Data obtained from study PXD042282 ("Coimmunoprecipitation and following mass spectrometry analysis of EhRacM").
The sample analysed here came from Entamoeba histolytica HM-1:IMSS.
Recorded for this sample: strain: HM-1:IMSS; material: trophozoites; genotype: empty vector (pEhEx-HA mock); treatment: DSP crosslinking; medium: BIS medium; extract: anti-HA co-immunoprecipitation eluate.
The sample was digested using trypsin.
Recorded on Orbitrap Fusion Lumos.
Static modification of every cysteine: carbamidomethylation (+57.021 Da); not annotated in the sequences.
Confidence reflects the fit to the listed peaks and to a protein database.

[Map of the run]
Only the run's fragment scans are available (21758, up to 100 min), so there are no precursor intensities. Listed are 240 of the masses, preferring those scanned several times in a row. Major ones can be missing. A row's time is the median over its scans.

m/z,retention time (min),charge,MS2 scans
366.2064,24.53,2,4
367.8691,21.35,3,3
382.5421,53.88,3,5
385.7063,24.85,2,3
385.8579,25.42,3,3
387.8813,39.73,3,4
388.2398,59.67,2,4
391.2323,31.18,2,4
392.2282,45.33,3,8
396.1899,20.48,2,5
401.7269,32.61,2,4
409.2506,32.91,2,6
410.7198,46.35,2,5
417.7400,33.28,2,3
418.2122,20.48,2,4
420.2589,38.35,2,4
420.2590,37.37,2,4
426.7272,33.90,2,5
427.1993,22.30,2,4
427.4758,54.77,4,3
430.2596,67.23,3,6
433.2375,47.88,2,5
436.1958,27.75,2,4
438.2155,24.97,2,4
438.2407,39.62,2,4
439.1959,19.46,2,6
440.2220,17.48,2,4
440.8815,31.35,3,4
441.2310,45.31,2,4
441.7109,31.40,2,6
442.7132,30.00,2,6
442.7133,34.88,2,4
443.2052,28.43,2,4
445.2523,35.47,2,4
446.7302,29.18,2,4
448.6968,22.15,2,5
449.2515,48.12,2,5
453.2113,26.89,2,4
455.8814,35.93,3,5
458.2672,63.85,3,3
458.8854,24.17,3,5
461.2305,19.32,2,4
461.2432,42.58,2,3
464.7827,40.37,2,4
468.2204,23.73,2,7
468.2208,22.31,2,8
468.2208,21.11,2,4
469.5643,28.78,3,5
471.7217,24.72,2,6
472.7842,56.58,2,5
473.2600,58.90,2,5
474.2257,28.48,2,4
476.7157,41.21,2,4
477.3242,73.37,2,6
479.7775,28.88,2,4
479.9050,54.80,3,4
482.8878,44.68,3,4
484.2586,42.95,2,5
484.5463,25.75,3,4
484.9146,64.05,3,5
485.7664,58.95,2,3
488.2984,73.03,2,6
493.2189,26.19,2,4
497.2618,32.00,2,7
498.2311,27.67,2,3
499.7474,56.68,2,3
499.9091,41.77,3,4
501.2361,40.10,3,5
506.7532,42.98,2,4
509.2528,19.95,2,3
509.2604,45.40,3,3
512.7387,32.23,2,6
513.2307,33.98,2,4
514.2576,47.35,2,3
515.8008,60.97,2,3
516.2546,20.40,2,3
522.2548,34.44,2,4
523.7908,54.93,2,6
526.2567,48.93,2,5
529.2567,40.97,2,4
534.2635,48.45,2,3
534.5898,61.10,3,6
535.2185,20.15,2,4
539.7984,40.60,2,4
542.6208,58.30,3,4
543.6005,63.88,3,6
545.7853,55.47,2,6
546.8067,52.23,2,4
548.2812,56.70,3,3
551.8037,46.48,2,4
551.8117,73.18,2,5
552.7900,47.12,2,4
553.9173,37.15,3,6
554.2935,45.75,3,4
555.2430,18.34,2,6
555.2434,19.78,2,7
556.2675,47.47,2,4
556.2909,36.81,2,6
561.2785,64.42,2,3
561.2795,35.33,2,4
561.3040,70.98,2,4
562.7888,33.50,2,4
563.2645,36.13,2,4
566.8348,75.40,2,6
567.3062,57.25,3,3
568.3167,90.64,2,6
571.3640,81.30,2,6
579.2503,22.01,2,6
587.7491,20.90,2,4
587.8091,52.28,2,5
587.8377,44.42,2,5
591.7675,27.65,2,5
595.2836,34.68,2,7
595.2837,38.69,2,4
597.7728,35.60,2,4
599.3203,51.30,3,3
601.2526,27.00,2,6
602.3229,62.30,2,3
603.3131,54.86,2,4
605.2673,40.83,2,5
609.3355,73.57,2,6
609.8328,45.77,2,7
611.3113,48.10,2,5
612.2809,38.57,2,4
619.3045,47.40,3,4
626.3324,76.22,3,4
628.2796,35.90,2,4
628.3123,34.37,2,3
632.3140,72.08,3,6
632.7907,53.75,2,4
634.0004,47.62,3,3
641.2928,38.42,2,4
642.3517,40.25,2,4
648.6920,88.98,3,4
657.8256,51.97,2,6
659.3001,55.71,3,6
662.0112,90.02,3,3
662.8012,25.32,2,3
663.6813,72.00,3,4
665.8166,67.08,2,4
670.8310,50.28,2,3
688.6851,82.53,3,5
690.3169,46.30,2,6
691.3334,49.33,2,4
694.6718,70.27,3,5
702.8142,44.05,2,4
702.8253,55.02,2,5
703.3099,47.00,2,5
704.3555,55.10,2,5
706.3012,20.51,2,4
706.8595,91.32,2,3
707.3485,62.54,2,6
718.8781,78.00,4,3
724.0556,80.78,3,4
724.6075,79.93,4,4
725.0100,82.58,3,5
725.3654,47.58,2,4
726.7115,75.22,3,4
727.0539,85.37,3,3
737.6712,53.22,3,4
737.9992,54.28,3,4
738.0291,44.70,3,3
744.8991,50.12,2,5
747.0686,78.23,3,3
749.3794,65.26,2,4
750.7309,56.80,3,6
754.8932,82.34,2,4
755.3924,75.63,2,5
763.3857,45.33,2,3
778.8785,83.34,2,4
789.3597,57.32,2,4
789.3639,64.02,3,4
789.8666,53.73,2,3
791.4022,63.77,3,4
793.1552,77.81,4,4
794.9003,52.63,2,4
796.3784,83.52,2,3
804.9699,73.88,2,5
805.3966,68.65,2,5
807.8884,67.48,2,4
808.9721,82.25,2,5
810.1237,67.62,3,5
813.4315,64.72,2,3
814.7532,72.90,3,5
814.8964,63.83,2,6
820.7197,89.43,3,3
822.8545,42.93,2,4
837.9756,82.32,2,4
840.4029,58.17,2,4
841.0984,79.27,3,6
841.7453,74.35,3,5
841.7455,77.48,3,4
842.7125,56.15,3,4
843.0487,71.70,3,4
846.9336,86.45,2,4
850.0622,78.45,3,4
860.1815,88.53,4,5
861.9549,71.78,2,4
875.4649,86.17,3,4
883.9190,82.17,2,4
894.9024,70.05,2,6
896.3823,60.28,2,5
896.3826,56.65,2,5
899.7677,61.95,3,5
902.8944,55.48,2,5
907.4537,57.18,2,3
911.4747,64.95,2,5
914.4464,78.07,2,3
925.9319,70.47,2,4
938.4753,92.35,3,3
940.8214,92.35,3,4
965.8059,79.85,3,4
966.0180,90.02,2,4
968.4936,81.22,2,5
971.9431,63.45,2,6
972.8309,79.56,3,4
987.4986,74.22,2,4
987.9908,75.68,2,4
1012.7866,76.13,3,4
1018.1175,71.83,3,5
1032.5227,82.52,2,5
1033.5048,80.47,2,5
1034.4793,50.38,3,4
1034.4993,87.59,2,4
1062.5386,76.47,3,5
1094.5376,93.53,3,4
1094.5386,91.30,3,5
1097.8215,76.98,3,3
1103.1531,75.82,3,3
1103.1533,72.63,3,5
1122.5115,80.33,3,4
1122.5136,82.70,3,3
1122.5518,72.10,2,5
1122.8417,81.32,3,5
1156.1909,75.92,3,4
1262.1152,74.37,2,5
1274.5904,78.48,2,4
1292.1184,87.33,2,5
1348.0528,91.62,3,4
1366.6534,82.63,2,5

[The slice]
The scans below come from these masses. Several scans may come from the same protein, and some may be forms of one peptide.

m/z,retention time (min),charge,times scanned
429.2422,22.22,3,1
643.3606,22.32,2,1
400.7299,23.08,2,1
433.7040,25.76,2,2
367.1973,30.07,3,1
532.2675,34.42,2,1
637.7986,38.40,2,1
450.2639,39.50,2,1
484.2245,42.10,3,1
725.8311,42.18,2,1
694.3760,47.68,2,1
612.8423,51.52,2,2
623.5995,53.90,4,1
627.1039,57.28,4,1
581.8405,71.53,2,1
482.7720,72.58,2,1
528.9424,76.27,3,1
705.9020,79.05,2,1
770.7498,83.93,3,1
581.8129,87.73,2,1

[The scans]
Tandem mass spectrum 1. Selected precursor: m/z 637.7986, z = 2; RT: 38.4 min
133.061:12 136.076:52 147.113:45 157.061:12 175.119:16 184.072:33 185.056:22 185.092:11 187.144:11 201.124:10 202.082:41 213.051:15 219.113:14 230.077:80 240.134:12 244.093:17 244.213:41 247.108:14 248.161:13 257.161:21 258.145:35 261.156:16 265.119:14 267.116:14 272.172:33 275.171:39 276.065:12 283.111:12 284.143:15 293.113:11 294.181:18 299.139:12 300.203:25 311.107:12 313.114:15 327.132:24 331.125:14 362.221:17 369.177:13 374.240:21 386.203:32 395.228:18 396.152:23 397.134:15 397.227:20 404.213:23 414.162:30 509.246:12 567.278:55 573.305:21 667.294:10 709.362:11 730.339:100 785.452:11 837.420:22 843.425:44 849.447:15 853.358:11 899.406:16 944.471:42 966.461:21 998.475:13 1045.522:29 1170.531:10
Assignment: NDTTIYYEQK
P(correct): 0.99
Source protein: AMP deaminase, putative (EHI_120890, C4M7Q5)
Marked peaks:
imm. Y 136.076
y1 147.113
a2 202.082
b2-NH3 213.051
b2 230.077
y2-H2O 257.161
y2-NH3 258.145
int(YE-CO) 265.119
y2 275.171
int(YE) 293.113
int(YY-CO) 299.139
b3-H2O 313.114
int(YY) 327.132
b3 331.125
y3-H2O 386.203
y3 404.213
b4-H2O 414.162
y4 567.278
y5 730.339
y6 843.425
y7 944.471
y8 1045.522
Apparently also in the isolation window: M[Oxidation]YEQSLYGNR (2+, m/z 638.78): y1 175.119, b2 311.107, y4 509.246, y6 709.362, y7 837.420, y8 966.461

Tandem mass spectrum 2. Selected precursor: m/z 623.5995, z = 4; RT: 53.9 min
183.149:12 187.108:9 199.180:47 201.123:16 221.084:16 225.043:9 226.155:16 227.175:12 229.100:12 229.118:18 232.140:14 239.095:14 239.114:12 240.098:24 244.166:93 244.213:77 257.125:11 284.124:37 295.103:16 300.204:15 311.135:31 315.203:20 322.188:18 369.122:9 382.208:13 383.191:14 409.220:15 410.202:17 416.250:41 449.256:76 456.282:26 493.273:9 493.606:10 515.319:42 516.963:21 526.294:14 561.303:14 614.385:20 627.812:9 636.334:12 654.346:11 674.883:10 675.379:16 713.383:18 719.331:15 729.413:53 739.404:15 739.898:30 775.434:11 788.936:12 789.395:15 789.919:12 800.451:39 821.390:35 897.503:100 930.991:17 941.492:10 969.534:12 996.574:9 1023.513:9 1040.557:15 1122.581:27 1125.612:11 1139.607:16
Assignment: QQAVKPSTEAVKVEVPADVVTAPK
P(correct): 0.99
Source protein: 40S ribosomal protein S26 (EHI_105180, C4M123)
Marked peaks:
int(VT) 201.123
y2-H2O 226.155
int(VE) 229.118
b2-H2O 239.114
b2-NH3 240.098
y2 244.166
b2 257.125
int(PAD) 284.124
b3-NH3 311.135
y3 315.203
int(VPAD) 383.191
b4-H2O 409.220
b4-NH3 410.202
y4 416.250
y9(2+) 449.256
int(VKVE) 456.282
y5 515.319
b11-H2O(2+) 561.303
y6 614.385
b13-H2O(2+) 674.883
b13-NH3(2+) 675.379
y7 729.413
b7 739.404
b14-NH3(2+) 739.898
b15-H2O(2+) 788.936
y8 800.451
y9 897.503
b18-NH3(2+) 930.991
y10 996.574
b10-NH3 1023.513
b11-NH3 1122.581
y11 1125.612
b11 1139.607

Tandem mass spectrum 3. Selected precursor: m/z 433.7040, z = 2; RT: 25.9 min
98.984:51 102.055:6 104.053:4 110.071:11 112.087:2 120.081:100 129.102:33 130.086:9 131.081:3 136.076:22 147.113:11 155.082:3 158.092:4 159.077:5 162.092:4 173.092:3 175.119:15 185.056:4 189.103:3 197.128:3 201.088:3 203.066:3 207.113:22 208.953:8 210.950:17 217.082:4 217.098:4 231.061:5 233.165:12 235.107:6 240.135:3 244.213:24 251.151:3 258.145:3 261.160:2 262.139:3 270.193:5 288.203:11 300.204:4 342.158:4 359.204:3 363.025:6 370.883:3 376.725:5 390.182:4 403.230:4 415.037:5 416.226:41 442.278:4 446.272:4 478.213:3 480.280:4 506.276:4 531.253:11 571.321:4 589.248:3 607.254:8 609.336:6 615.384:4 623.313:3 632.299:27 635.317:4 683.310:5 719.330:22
Assignment: FSTDGPSR
P(correct): 0.99
Source protein: AMP deaminase, putative (EHI_120890, C4M7Q5)
Marked peaks:
imm. R-NH3 112.087
imm. F 120.081
int(GP) 155.082
y1-NH3 158.092
y1 175.119
a2 207.113
int(TD) 217.082
b2-H2O 217.098
b2 235.107
y3 359.204
y4 416.226
y5 531.253
y6 632.299
y7 719.330

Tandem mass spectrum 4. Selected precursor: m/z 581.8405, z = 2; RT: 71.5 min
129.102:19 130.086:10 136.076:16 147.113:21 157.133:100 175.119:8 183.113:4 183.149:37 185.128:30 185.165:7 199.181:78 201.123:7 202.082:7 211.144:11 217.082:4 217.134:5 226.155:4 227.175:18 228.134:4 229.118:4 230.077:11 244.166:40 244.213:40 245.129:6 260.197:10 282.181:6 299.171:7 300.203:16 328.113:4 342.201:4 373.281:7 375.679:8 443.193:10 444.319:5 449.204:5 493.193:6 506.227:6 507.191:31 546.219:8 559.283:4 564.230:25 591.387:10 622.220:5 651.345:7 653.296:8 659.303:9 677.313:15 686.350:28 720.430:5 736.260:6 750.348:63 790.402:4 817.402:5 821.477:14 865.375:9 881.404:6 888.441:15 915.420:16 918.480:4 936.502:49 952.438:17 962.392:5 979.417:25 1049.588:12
Assignment: LLDTEFAIIK
P(correct): 0.99
Source protein: AMP deaminase, putative (EHI_120890, C4M7Q5)
Marked peaks:
y1-H2O 129.102
y1-NH3 130.086
y1 147.113
a2 199.181
b2 227.175
y2 260.197
b3 342.201
y3 373.281
y4 444.319
int(TEFA) 449.204
int(DTEF) 493.193
y5 591.387
y6 720.430
b7 790.402
y7 821.477
y8 936.502
y9 1049.588

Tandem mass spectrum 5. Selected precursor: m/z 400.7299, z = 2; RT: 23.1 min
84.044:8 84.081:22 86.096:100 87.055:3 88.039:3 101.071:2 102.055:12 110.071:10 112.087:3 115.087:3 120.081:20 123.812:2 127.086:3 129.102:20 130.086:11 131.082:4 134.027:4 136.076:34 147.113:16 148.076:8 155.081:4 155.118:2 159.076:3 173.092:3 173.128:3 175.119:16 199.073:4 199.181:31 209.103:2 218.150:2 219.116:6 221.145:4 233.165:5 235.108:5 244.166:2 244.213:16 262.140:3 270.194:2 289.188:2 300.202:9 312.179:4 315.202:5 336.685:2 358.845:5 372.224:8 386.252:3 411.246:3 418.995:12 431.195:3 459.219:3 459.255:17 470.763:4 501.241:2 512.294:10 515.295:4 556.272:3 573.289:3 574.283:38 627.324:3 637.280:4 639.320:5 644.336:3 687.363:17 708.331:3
Assignment: IIDSGPAK
P(correct): 0.99
Source protein: AMP deaminase, putative (EHI_120890, C4M7Q5)
Marked peaks:
imm. K-NH3 84.081
imm. L/I 86.096
imm. D 88.039
int(GP-CO) 127.086
y1-H2O 129.102
y1-NH3 130.086
y1 147.113
int(GP) 155.081
a2 199.181
y2 218.150
y3 315.202
y4 372.224
y5 459.255
y6-H2O 556.272
y6 574.283
y7 687.363

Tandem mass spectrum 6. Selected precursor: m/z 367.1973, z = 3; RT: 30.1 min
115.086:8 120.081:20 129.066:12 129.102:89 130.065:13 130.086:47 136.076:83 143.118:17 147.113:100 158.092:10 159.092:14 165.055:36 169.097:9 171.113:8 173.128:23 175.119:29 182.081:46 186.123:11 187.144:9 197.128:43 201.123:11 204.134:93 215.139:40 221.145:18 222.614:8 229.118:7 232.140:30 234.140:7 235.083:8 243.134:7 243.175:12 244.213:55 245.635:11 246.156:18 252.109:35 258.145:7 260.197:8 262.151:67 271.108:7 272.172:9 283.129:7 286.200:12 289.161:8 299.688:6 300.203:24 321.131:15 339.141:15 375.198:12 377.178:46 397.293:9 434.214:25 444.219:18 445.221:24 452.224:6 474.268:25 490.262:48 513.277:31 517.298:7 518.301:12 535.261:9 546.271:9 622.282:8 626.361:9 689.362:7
Assignment: none found

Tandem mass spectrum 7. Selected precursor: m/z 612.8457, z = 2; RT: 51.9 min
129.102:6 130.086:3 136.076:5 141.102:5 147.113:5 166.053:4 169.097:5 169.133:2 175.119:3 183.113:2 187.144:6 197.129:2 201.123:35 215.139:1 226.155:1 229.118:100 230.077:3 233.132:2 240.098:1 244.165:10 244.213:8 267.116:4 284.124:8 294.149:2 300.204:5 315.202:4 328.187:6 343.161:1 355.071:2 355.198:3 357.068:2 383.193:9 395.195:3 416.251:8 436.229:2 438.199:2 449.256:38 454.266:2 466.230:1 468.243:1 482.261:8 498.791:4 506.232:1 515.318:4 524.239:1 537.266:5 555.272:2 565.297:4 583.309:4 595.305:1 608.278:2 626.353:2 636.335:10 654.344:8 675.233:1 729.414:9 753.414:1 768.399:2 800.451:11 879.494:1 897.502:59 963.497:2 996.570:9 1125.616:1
Against scan 2, this peptide measures about 1266.69 Da lighter. Recurring here: scan 2's y4, y5, y7, y8, y9, y9(2+), y10 and y11.
Assignment: VEVPADVVTAPK
P(correct): 0.99
Source protein: 40S ribosomal protein S26 (EHI_105180, C4M123)
Marked peaks:
y1-H2O 129.102
y1-NH3 130.086
int(PA-CO) 141.102
y1 147.113
int(PA) 169.097
int(VP-CO) 169.133
int(VP) 197.129
a2 201.123
y2-H2O 226.155
b2 229.118
y2 244.165
int(PAD) 284.124
y3 315.202
b3 328.187
int(VPAD) 383.193
y4 416.251
y9(2+) 449.256
int(PADVV) 482.261
y10(2+) 498.791
y5 515.318
int(PADVVT) 583.309
y7 729.414
y8 800.451
y9-H2O 879.494
y9 897.502
y10 996.570
y11 1125.616

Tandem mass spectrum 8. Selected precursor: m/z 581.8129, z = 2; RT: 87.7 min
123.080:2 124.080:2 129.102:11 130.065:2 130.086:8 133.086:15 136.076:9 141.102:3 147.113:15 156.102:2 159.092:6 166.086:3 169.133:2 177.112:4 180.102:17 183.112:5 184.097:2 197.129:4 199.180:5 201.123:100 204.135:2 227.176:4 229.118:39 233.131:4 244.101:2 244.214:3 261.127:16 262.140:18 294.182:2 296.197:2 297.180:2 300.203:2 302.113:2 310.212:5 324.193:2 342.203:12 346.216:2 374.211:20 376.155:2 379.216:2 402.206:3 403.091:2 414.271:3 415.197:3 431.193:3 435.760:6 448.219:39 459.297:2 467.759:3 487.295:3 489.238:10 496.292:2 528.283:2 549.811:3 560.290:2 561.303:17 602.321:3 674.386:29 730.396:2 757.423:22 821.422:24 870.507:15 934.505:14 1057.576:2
Assignment: DLLM[Oxidation]LIWDK
P(correct): 0.99
Source protein: AMP deaminase, putative (EHI_120890, C4M7Q5)
Marked peaks:
y1-H2O 129.102
y1-NH3 130.086
y1 147.113
imm. W 159.092
int(LL-CO) 199.180
a2 201.123
int(LL) 227.176
b2 229.118
int(LM[Oxidation]-CO) 233.131
int(LM[Oxidation]) 261.127
y2 262.140
int(WD) 302.113
b3-H2O 324.193
b3 342.203
int(LLM[Oxidation]) 374.211
y6-H2O(2+) 402.206
int(IWD) 415.197
y3-NH3 431.193
y7-CH4SO(2+) 435.760
y3 448.219
y7(2+) 467.759
int(LLM[Oxidation]L) 487.295
b4 489.238
int(LIWD) 528.283
precursor-CH4SO(2+) 549.811
int(M[Oxidation]LIW) 560.290
y4 561.303
b5 602.321
y5 674.386
y6-CH4SO 757.423
y6 821.422
y7-CH4SO 870.507
y7 934.505

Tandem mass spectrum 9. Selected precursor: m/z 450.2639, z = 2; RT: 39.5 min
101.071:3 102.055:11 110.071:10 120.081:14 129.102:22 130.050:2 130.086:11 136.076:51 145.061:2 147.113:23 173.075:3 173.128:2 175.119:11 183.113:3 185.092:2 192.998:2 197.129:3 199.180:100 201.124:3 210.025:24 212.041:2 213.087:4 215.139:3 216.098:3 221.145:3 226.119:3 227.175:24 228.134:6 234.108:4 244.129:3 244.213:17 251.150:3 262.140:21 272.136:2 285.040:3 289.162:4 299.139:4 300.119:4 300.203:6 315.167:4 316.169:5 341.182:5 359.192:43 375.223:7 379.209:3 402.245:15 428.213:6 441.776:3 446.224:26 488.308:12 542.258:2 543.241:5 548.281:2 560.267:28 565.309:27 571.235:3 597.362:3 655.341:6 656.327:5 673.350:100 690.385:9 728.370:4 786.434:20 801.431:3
Assignment: IIISPNDK
P(correct): 0.65
Close rivals: IIISNPDK [0.15]; LLSINPDK [0.10]
Source protein: RNA-dependent RNA polymerase (EHI_139420, C4M6W7), if the peptide is right
Marked peaks (first sequence):
y1-H2O 129.102
y1-NH3 130.086
y1 147.113
int(IS-CO) 173.128
int(IS-H2O) 183.113
int(SP) 185.092
a2 199.180
int(IS) 201.124
b2 227.175
y2-H2O 244.129
y2 262.140
y5-H2O 542.258
y5-NH3 543.241
y5 560.267
y6-H2O 655.341
y6-NH3 656.327
y6 673.350
y7 786.434

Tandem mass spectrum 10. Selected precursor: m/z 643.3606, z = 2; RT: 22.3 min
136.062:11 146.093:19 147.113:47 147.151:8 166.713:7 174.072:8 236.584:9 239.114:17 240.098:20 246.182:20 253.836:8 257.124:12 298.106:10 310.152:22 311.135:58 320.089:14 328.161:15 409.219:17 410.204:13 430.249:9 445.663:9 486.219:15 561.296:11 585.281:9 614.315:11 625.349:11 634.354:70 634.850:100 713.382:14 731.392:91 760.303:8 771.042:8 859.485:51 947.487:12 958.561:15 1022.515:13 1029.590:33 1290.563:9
Assignment: QQAVKPSTEAVK
P(correct): 0.99
Source protein: 40S ribosomal protein S26 (EHI_105180, C4M123)
Marked peaks:
y1 147.113
b2-H2O 239.114
b2-NH3 240.098
y2 246.182
b2 257.124
b3-H2O 310.152
b3-NH3 311.135
b3 328.161
b4-H2O 409.219
b4-NH3 410.204
y8(2+) 430.249
int(PSTEA) 486.219
b11-H2O(2+) 561.296
precursor-H2O(2+) 634.354
precursor-NH3(2+) 634.850
y7-H2O 713.382
y7 731.392
y8 859.485
y9 958.561
b10-H2O 1022.515
y10 1029.590

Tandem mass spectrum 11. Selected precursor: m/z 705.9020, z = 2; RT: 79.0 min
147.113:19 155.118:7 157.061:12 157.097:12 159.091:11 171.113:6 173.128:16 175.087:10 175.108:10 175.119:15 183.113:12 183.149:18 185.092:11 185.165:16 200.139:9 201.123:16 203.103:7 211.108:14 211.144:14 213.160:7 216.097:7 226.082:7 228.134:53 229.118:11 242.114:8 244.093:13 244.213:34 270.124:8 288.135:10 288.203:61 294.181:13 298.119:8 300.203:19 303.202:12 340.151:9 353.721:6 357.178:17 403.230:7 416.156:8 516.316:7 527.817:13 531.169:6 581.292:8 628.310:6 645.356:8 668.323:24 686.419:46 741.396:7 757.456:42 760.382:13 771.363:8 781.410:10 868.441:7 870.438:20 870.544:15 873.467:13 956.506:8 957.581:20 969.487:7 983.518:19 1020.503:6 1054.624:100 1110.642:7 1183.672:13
Assignment: LNEPSLAGLIDIR
P(correct): 0.99
Source protein: HEAT repeat domain containing protein (EHI_040260, C4M2F5)
Marked peaks:
int(PS-CO) 157.097
int(GL) 171.113
int(SL-CO) 173.128
y1 175.119
int(SL-H2O) 183.113
int(PS) 185.092
a2 200.139
int(SL) 201.123
b2-NH3 211.108
int(NE-CO) 216.097
int(NE-H2O) 226.082
b2 228.134
int(ID) 229.118
int(NE) 244.093
y2 288.203
b3-NH3 340.151
b3 357.178
y3 403.230
y4 516.316
y10(2+) 527.817
y6 686.419
y7 757.456
y8 870.544
y9 957.581
y10 1054.624
y11 1183.672
Apparently also in the isolation window: VLDYHIELIM[Oxidation]LDNLDGVK (3+, m/z 706.04): y1 147.113, b2 213.160, y3 303.202, b5 628.310, y6 645.356, b6 741.396, y7 760.382, b7 870.438, y8 873.467, b8 983.518, y9 1020.503

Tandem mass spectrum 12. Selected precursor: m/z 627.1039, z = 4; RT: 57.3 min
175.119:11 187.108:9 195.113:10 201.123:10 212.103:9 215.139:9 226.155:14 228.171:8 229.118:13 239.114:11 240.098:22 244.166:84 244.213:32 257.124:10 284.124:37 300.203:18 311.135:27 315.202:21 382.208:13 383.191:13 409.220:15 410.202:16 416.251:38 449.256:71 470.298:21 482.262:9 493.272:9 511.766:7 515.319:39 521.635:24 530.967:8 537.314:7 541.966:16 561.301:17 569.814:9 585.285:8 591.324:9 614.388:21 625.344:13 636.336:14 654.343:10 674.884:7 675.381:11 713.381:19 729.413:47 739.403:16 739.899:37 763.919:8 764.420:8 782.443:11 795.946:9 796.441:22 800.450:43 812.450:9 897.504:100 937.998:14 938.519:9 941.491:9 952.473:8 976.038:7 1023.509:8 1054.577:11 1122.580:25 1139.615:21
Assignment: QQAVKPSTEAVKVEIPADVVTAPK
P(correct): 0.99
Source protein: a variant or close relative of 40S ribosomal protein S26 (EHI_105180, C4M123)
Marked peaks:
int(VT) 201.123
y2-H2O 226.155
int(VK) 228.171
int(VE) 229.118
b2-H2O 239.114
b2-NH3 240.098
y2 244.166
b2 257.124
int(PAD) 284.124
b3-NH3 311.135
y3 315.202
int(PADV) 383.191
b4-H2O 409.220
b4-NH3 410.202
y4 416.251
y9(2+) 449.256
int(KVEI) 470.298
int(PADVV) 482.262
b10-H2O(2+) 511.766
y5 515.319
b5-H2O 537.314
b11-H2O(2+) 561.301
int(PSTEAV) 585.285
y6 614.388
b12-H2O(2+) 625.344
b13-H2O(2+) 674.884
b13-NH3(2+) 675.381
y7 729.413
b7 739.403
b14-NH3(2+) 739.899
y8-H2O 782.443
b15-H2O(2+) 795.946
b15-NH3(2+) 796.441
y8 800.450
y9 897.504
b18-NH3(2+) 937.998
b9-NH3 952.473
y19(2+) 976.038
b10-NH3 1023.509
b11-NH3 1122.580
b11 1139.615

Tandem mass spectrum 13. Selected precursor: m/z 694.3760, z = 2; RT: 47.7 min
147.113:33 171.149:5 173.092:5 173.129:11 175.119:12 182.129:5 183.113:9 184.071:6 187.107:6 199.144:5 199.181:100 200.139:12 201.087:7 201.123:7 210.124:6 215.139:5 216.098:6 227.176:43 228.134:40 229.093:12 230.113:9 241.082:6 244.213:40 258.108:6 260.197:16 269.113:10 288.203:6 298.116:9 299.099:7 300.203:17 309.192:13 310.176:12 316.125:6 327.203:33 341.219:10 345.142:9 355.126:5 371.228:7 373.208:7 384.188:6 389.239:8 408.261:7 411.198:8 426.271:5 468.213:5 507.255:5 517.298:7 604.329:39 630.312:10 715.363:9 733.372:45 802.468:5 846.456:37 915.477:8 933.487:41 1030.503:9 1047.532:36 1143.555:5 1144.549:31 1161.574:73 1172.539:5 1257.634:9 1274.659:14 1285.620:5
Assignment: ILNNSLESQEIK
P(correct): 0.99
Source protein: AMP deaminase, putative (EHI_120890, C4M7Q5)
Marked peaks:
y1 147.113
int(SL-CO) 173.129
int(SL-H2O) 183.113
a2 199.181
int(LN-CO) 200.139
int(SL) 201.123
int(SQ) 216.098
b2 227.176
int(LN) 228.134
int(NN) 229.093
int(QE-CO) 230.113
int(QE) 258.108
y2 260.197
int(NNS-H2O) 298.116
int(NNS) 316.125
b3 341.219
int(ESQ) 345.142
y3-H2O 371.228
y3 389.239
y4 517.298
y5 604.329
y6-H2O 715.363
y6 733.372
y7 846.456
y8-H2O 915.477
y8 933.487
y9-NH3 1030.503
y9 1047.532
y10-H2O 1143.555
y10-NH3 1144.549
y10 1161.574
y11-NH3 1257.634
y11 1274.659

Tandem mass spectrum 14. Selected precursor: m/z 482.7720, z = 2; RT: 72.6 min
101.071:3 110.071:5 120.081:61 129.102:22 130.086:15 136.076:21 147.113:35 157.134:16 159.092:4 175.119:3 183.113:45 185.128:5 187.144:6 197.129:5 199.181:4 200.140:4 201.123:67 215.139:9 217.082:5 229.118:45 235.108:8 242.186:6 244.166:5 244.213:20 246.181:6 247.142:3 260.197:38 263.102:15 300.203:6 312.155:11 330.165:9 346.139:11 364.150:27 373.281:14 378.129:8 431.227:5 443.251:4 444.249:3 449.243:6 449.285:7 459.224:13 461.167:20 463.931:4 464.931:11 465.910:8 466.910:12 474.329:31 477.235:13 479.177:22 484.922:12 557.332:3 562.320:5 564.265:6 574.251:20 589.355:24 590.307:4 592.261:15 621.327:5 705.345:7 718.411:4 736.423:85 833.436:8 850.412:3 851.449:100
Assignment: LDFDTLLK
P(correct): 0.99
Source protein: AMP deaminase, putative (EHI_120890, C4M7Q5)
Marked peaks:
imm. F 120.081
y1-H2O 129.102
y1-NH3 130.086
y1 147.113
int(TL-CO) 187.144
int(TL-H2O) 197.129
a2 201.123
int(TL) 215.139
int(DT) 217.082
b2 229.118
int(DF-CO) 235.108
y2-H2O 242.186
y2 260.197
int(DF) 263.102
int(DTL-H2O) 312.155
int(DTL) 330.165
int(FDT-H2O) 346.139
int(FDT) 364.150
y3 373.281
int(DFD) 378.129
int(DTLL) 443.251
y4 474.329
int(FDTL) 477.235
int(DFDT) 479.177
a5 564.265
b5-H2O 574.251
y5 589.355
b5 592.261
b6 705.345
y6-H2O 718.411
y6 736.423
y7-H2O 833.436
y7 851.449

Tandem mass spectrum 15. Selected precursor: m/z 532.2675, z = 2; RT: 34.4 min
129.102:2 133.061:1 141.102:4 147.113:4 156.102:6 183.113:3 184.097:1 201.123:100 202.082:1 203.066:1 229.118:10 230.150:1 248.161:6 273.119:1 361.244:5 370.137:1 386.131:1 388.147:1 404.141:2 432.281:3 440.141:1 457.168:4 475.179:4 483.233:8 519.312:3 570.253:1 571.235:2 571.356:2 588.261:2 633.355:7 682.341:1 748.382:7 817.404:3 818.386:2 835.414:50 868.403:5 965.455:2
Assignment: DISDNSALTK
P(correct): 0.99
Source protein: 40S ribosomal protein S26 (EHI_105180, C4M123)
Marked peaks:
y1-H2O 129.102
y1 147.113
a2 201.123
int(NS) 202.082
int(SD) 203.066
b2 229.118
y2-H2O 230.150
y2 248.161
int(NSA) 273.119
y3 361.244
int(DNSA) 388.147
int(SDNS) 404.141
y4 432.281
y5 519.312
y6 633.355
y7 748.382
y8-H2O 817.404
y8-NH3 818.386
y8 835.414

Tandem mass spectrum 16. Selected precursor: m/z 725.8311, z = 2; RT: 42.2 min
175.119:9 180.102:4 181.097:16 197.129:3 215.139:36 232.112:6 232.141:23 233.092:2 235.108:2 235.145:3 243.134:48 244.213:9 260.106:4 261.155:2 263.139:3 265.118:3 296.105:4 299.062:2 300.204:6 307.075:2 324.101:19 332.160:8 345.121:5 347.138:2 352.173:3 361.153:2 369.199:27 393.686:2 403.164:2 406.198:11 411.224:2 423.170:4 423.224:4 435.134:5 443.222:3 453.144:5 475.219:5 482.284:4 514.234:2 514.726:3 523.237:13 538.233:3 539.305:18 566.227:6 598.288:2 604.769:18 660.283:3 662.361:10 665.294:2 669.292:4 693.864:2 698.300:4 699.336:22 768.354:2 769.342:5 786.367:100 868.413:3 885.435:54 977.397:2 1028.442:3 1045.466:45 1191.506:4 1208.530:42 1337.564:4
Assignment: LEYCVSCGIHGR
P(correct): 0.99
Source protein: 40S ribosomal protein S26 (EHI_105180, C4M123)
Marked peaks:
y1 175.119
a2 215.139
int(CV-CO) 232.112
y2 232.141
b2 243.134
int(CV) 260.106
int(YC-CO) 296.105
int(YC) 324.101
int(CVS) 347.138
y3-NH3 352.173
y3 369.199
y7(2+) 393.686
b3 406.198
int(YCV) 423.170
int(EYC-H2O) 435.134
y8(2+) 443.222
int(EYC) 453.144
y4 482.284
y9-H2O(2+) 514.234
y9-NH3(2+) 514.726
y9(2+) 523.237
a4 538.233
y5 539.305
b4 566.227
y10(2+) 604.769
y11-H2O(2+) 660.283
b5 665.294
y11(2+) 669.292
y6 699.336
y7-H2O 768.354
y7-NH3 769.342
y7 786.367
y8-NH3 868.413
y8 885.435
y9-NH3 1028.442
y9 1045.466
y10-NH3 1191.506
y10 1208.530
y11 1337.564

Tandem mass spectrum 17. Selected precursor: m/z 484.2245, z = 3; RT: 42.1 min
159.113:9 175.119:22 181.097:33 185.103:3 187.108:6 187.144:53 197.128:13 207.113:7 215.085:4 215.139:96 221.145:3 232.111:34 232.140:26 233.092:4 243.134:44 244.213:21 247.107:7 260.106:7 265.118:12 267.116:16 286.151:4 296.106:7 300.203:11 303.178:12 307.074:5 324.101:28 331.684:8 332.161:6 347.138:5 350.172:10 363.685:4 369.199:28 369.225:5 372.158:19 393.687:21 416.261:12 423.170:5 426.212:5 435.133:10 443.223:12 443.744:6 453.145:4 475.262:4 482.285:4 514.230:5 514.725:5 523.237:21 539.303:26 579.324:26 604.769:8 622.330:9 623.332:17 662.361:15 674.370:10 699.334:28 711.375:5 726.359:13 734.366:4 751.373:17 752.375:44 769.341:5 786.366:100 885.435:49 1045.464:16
The same neutral mass as scan 16, in a different charge state and at about the same time. The peaks in common include that scan's y6, y7, y7(2+), y8, y8(2+), y9, y9(2+) and y10(2+).
Assignment: LEYCVSCGIHGR
P(correct): 0.99
Source protein: 40S ribosomal protein S26 (EHI_105180, C4M123)
Marked peaks:
int(VS-CO) 159.113
y1 175.119
y3(2+) 185.103
int(VS) 187.108
a2 215.139
int(CV-CO) 232.111
y2 232.140
b2 243.134
int(CV) 260.106
int(YC-CO) 296.106
int(YC) 324.101
int(CVS) 347.138
y6(2+) 350.172
y3 369.199
y7(2+) 393.687
int(YCV) 423.170
int(EYC-H2O) 435.133
y8(2+) 443.223
int(EYC) 453.145
y4 482.285
y9-H2O(2+) 514.230
y9-NH3(2+) 514.725
y9(2+) 523.237
y5 539.303
y10(2+) 604.769
y6 699.334
y7-NH3 769.341
y7 786.366
y8 885.435
y9 1045.464

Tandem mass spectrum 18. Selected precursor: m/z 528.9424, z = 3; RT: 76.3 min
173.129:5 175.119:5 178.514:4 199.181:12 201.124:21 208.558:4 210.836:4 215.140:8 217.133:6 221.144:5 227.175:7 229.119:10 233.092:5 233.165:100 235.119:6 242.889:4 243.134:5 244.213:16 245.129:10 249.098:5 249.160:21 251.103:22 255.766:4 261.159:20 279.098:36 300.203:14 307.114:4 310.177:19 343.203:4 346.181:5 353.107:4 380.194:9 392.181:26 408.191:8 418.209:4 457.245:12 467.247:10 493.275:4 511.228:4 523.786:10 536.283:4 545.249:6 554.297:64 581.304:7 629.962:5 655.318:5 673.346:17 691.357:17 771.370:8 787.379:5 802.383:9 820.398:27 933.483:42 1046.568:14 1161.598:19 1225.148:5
Assignment: FLYDIIEHPFYK
P(correct): 0.99
Source protein: AMP deaminase, putative (EHI_120890, C4M7Q5)
Marked peaks:
int(II-CO) 199.181
int(DI-CO) 201.124
int(IE-CO) 215.140
int(PF-CO) 217.133
int(II) 227.175
int(DI) 229.119
a2 233.165
int(HP) 235.119
int(IE) 243.134
int(PF) 245.129
int(YD-CO) 251.103
b2 261.159
int(YD) 279.098
y2 310.177
y5(2+) 346.181
int(IEH) 380.194
int(LYD) 392.181
int(PFY) 408.191
y3 457.245
y7(2+) 467.247
int(IIEH) 493.275
int(EHPF) 511.228
y8(2+) 523.786
y4-H2O 536.283
int(HPFY) 545.249
y4 554.297
y9(2+) 581.304
y5 691.357
y6-H2O 802.383
y6 820.398
y7 933.483
y8 1046.568
y9 1161.598

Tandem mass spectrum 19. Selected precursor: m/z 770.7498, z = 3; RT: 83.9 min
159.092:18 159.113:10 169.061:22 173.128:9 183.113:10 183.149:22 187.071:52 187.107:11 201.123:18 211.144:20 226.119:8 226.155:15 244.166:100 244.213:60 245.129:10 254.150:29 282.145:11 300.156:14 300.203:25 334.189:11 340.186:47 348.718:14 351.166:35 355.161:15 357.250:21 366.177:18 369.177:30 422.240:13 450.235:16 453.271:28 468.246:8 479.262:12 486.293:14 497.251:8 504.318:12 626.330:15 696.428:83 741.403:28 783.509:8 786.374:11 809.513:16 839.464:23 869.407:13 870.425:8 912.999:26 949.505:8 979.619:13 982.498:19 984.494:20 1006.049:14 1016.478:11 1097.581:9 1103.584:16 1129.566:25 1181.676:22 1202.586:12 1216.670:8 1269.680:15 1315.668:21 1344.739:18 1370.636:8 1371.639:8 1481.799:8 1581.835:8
Assignment: EGISVFPVHYSDGIIPIELPK
P(correct): 0.99
Source protein: AMP deaminase, putative (EHI_120890, C4M7Q5)
Marked peaks:
int(SV-CO) 159.113
b2-H2O 169.061
int(IS-CO) 173.128
int(IS-H2O) 183.113
int(IP-CO) 183.149
b2 187.071
int(SV) 187.107
int(IS) 201.123
int(IP) 211.144
y2-H2O 226.155
y2 244.166
int(FP) 245.129
b3-H2O 282.145
b3 300.156
int(PVH) 334.189
int(PIE) 340.186
y6(2+) 348.718
y3 357.250
b4-H2O 369.177
int(IPIE) 453.271
b5-H2O 468.246
y4 486.293
int(PVHY) 497.251
y6 696.428
y13(2+) 741.403
y7 809.513
y15(2+) 839.464
y16(2+) 912.999
y9 979.619
y18(2+) 1006.049
b10 1129.566
y11 1181.676
y12 1344.739
b13-H2O 1370.636
b13-H2O+i 1371.639
y13 1481.799

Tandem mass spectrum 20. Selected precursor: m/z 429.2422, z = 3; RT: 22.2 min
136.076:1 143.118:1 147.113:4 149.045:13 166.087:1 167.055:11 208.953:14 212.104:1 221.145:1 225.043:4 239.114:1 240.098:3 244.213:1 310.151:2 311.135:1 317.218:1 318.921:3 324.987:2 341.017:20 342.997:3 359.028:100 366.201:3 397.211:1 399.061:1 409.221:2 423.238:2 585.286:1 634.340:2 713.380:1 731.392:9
Assignment: QQAVKPSTEAVK
P(correct): 0.90
Source protein: 40S ribosomal protein S26 (EHI_105180, C4M123)
Marked peaks:
y1 147.113
b2-H2O 239.114
b2-NH3 240.098
b3-H2O 310.151
b3-NH3 311.135
y3 317.218
y7(2+) 366.201
b4-H2O 409.221
precursor-H2O(3+) 423.238
y6 634.340
y7-H2O 713.380
y7 731.392

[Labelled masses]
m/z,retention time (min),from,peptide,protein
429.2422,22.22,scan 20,QQAVKPSTEAVK,40S ribosomal protein S26 (C4M123)
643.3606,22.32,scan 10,QQAVKPSTEAVK,40S ribosomal protein S26 (C4M123)
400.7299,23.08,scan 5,IIDSGPAK,"AMP deaminase, putative (C4M7Q5)"
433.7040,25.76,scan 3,FSTDGPSR,"AMP deaminase, putative (C4M7Q5)"
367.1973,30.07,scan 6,unassigned,-
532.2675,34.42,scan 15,DISDNSALTK,40S ribosomal protein S26 (C4M123)
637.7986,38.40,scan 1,NDTTIYYEQK,"AMP deaminase, putative (C4M7Q5)"
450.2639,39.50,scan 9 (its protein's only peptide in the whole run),IIISPNDK (uncertain),"RNA-dependent RNA polymerase (C4M6W7), if the peptide is right (rests on one peptide)"
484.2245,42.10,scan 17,LEYCVSCGIHGR,40S ribosomal protein S26 (C4M123)
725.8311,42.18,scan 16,LEYCVSCGIHGR,40S ribosomal protein S26 (C4M123)
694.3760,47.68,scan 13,ILNNSLESQEIK,"AMP deaminase, putative (C4M7Q5)"
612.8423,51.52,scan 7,VEVPADVVTAPK,40S ribosomal protein S26 (C4M123)
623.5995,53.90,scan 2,QQAVKPSTEAVKVEVPADVVTAPK,40S ribosomal protein S26 (C4M123)
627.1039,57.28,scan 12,QQAVKPSTEAVKVEIPADVVTAPK,a variant or close relative of 40S ribosomal protein S26 (C4M123)
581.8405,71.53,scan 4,LLDTEFAIIK,"AMP deaminase, putative (C4M7Q5)"
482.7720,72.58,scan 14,LDFDTLLK,"AMP deaminase, putative (C4M7Q5)"
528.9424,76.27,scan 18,FLYDIIEHPFYK,"AMP deaminase, putative (C4M7Q5)"
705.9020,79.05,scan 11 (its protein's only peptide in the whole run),LNEPSLAGLIDIR,HEAT repeat domain containing protein (C4M2F5) (rests on one peptide)
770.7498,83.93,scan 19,EGISVFPVHYSDGIIPIELPK,"AMP deaminase, putative (C4M7Q5)"
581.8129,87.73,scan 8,DLLM[Oxidation]LIWDK,"AMP deaminase, putative (C4M7Q5)"

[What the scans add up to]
- Scans 1, 3, 4, 5, 8, 13, 14, 18 and 19: 9 peptides of AMP deaminase, putative (EHI_120890, C4M7Q5). These scans cover residues 138-168, 202-209, 654-663, 814-821, 840-851, 877-885, 1197-1208 and 1297-1304 of its 1327 residues.
- Scans 2, 7, 10, 12, 15, 16, 17 and 20: 6 peptides of 40S ribosomal protein S26 (EHI_105180, C4M123) or of its close relatives.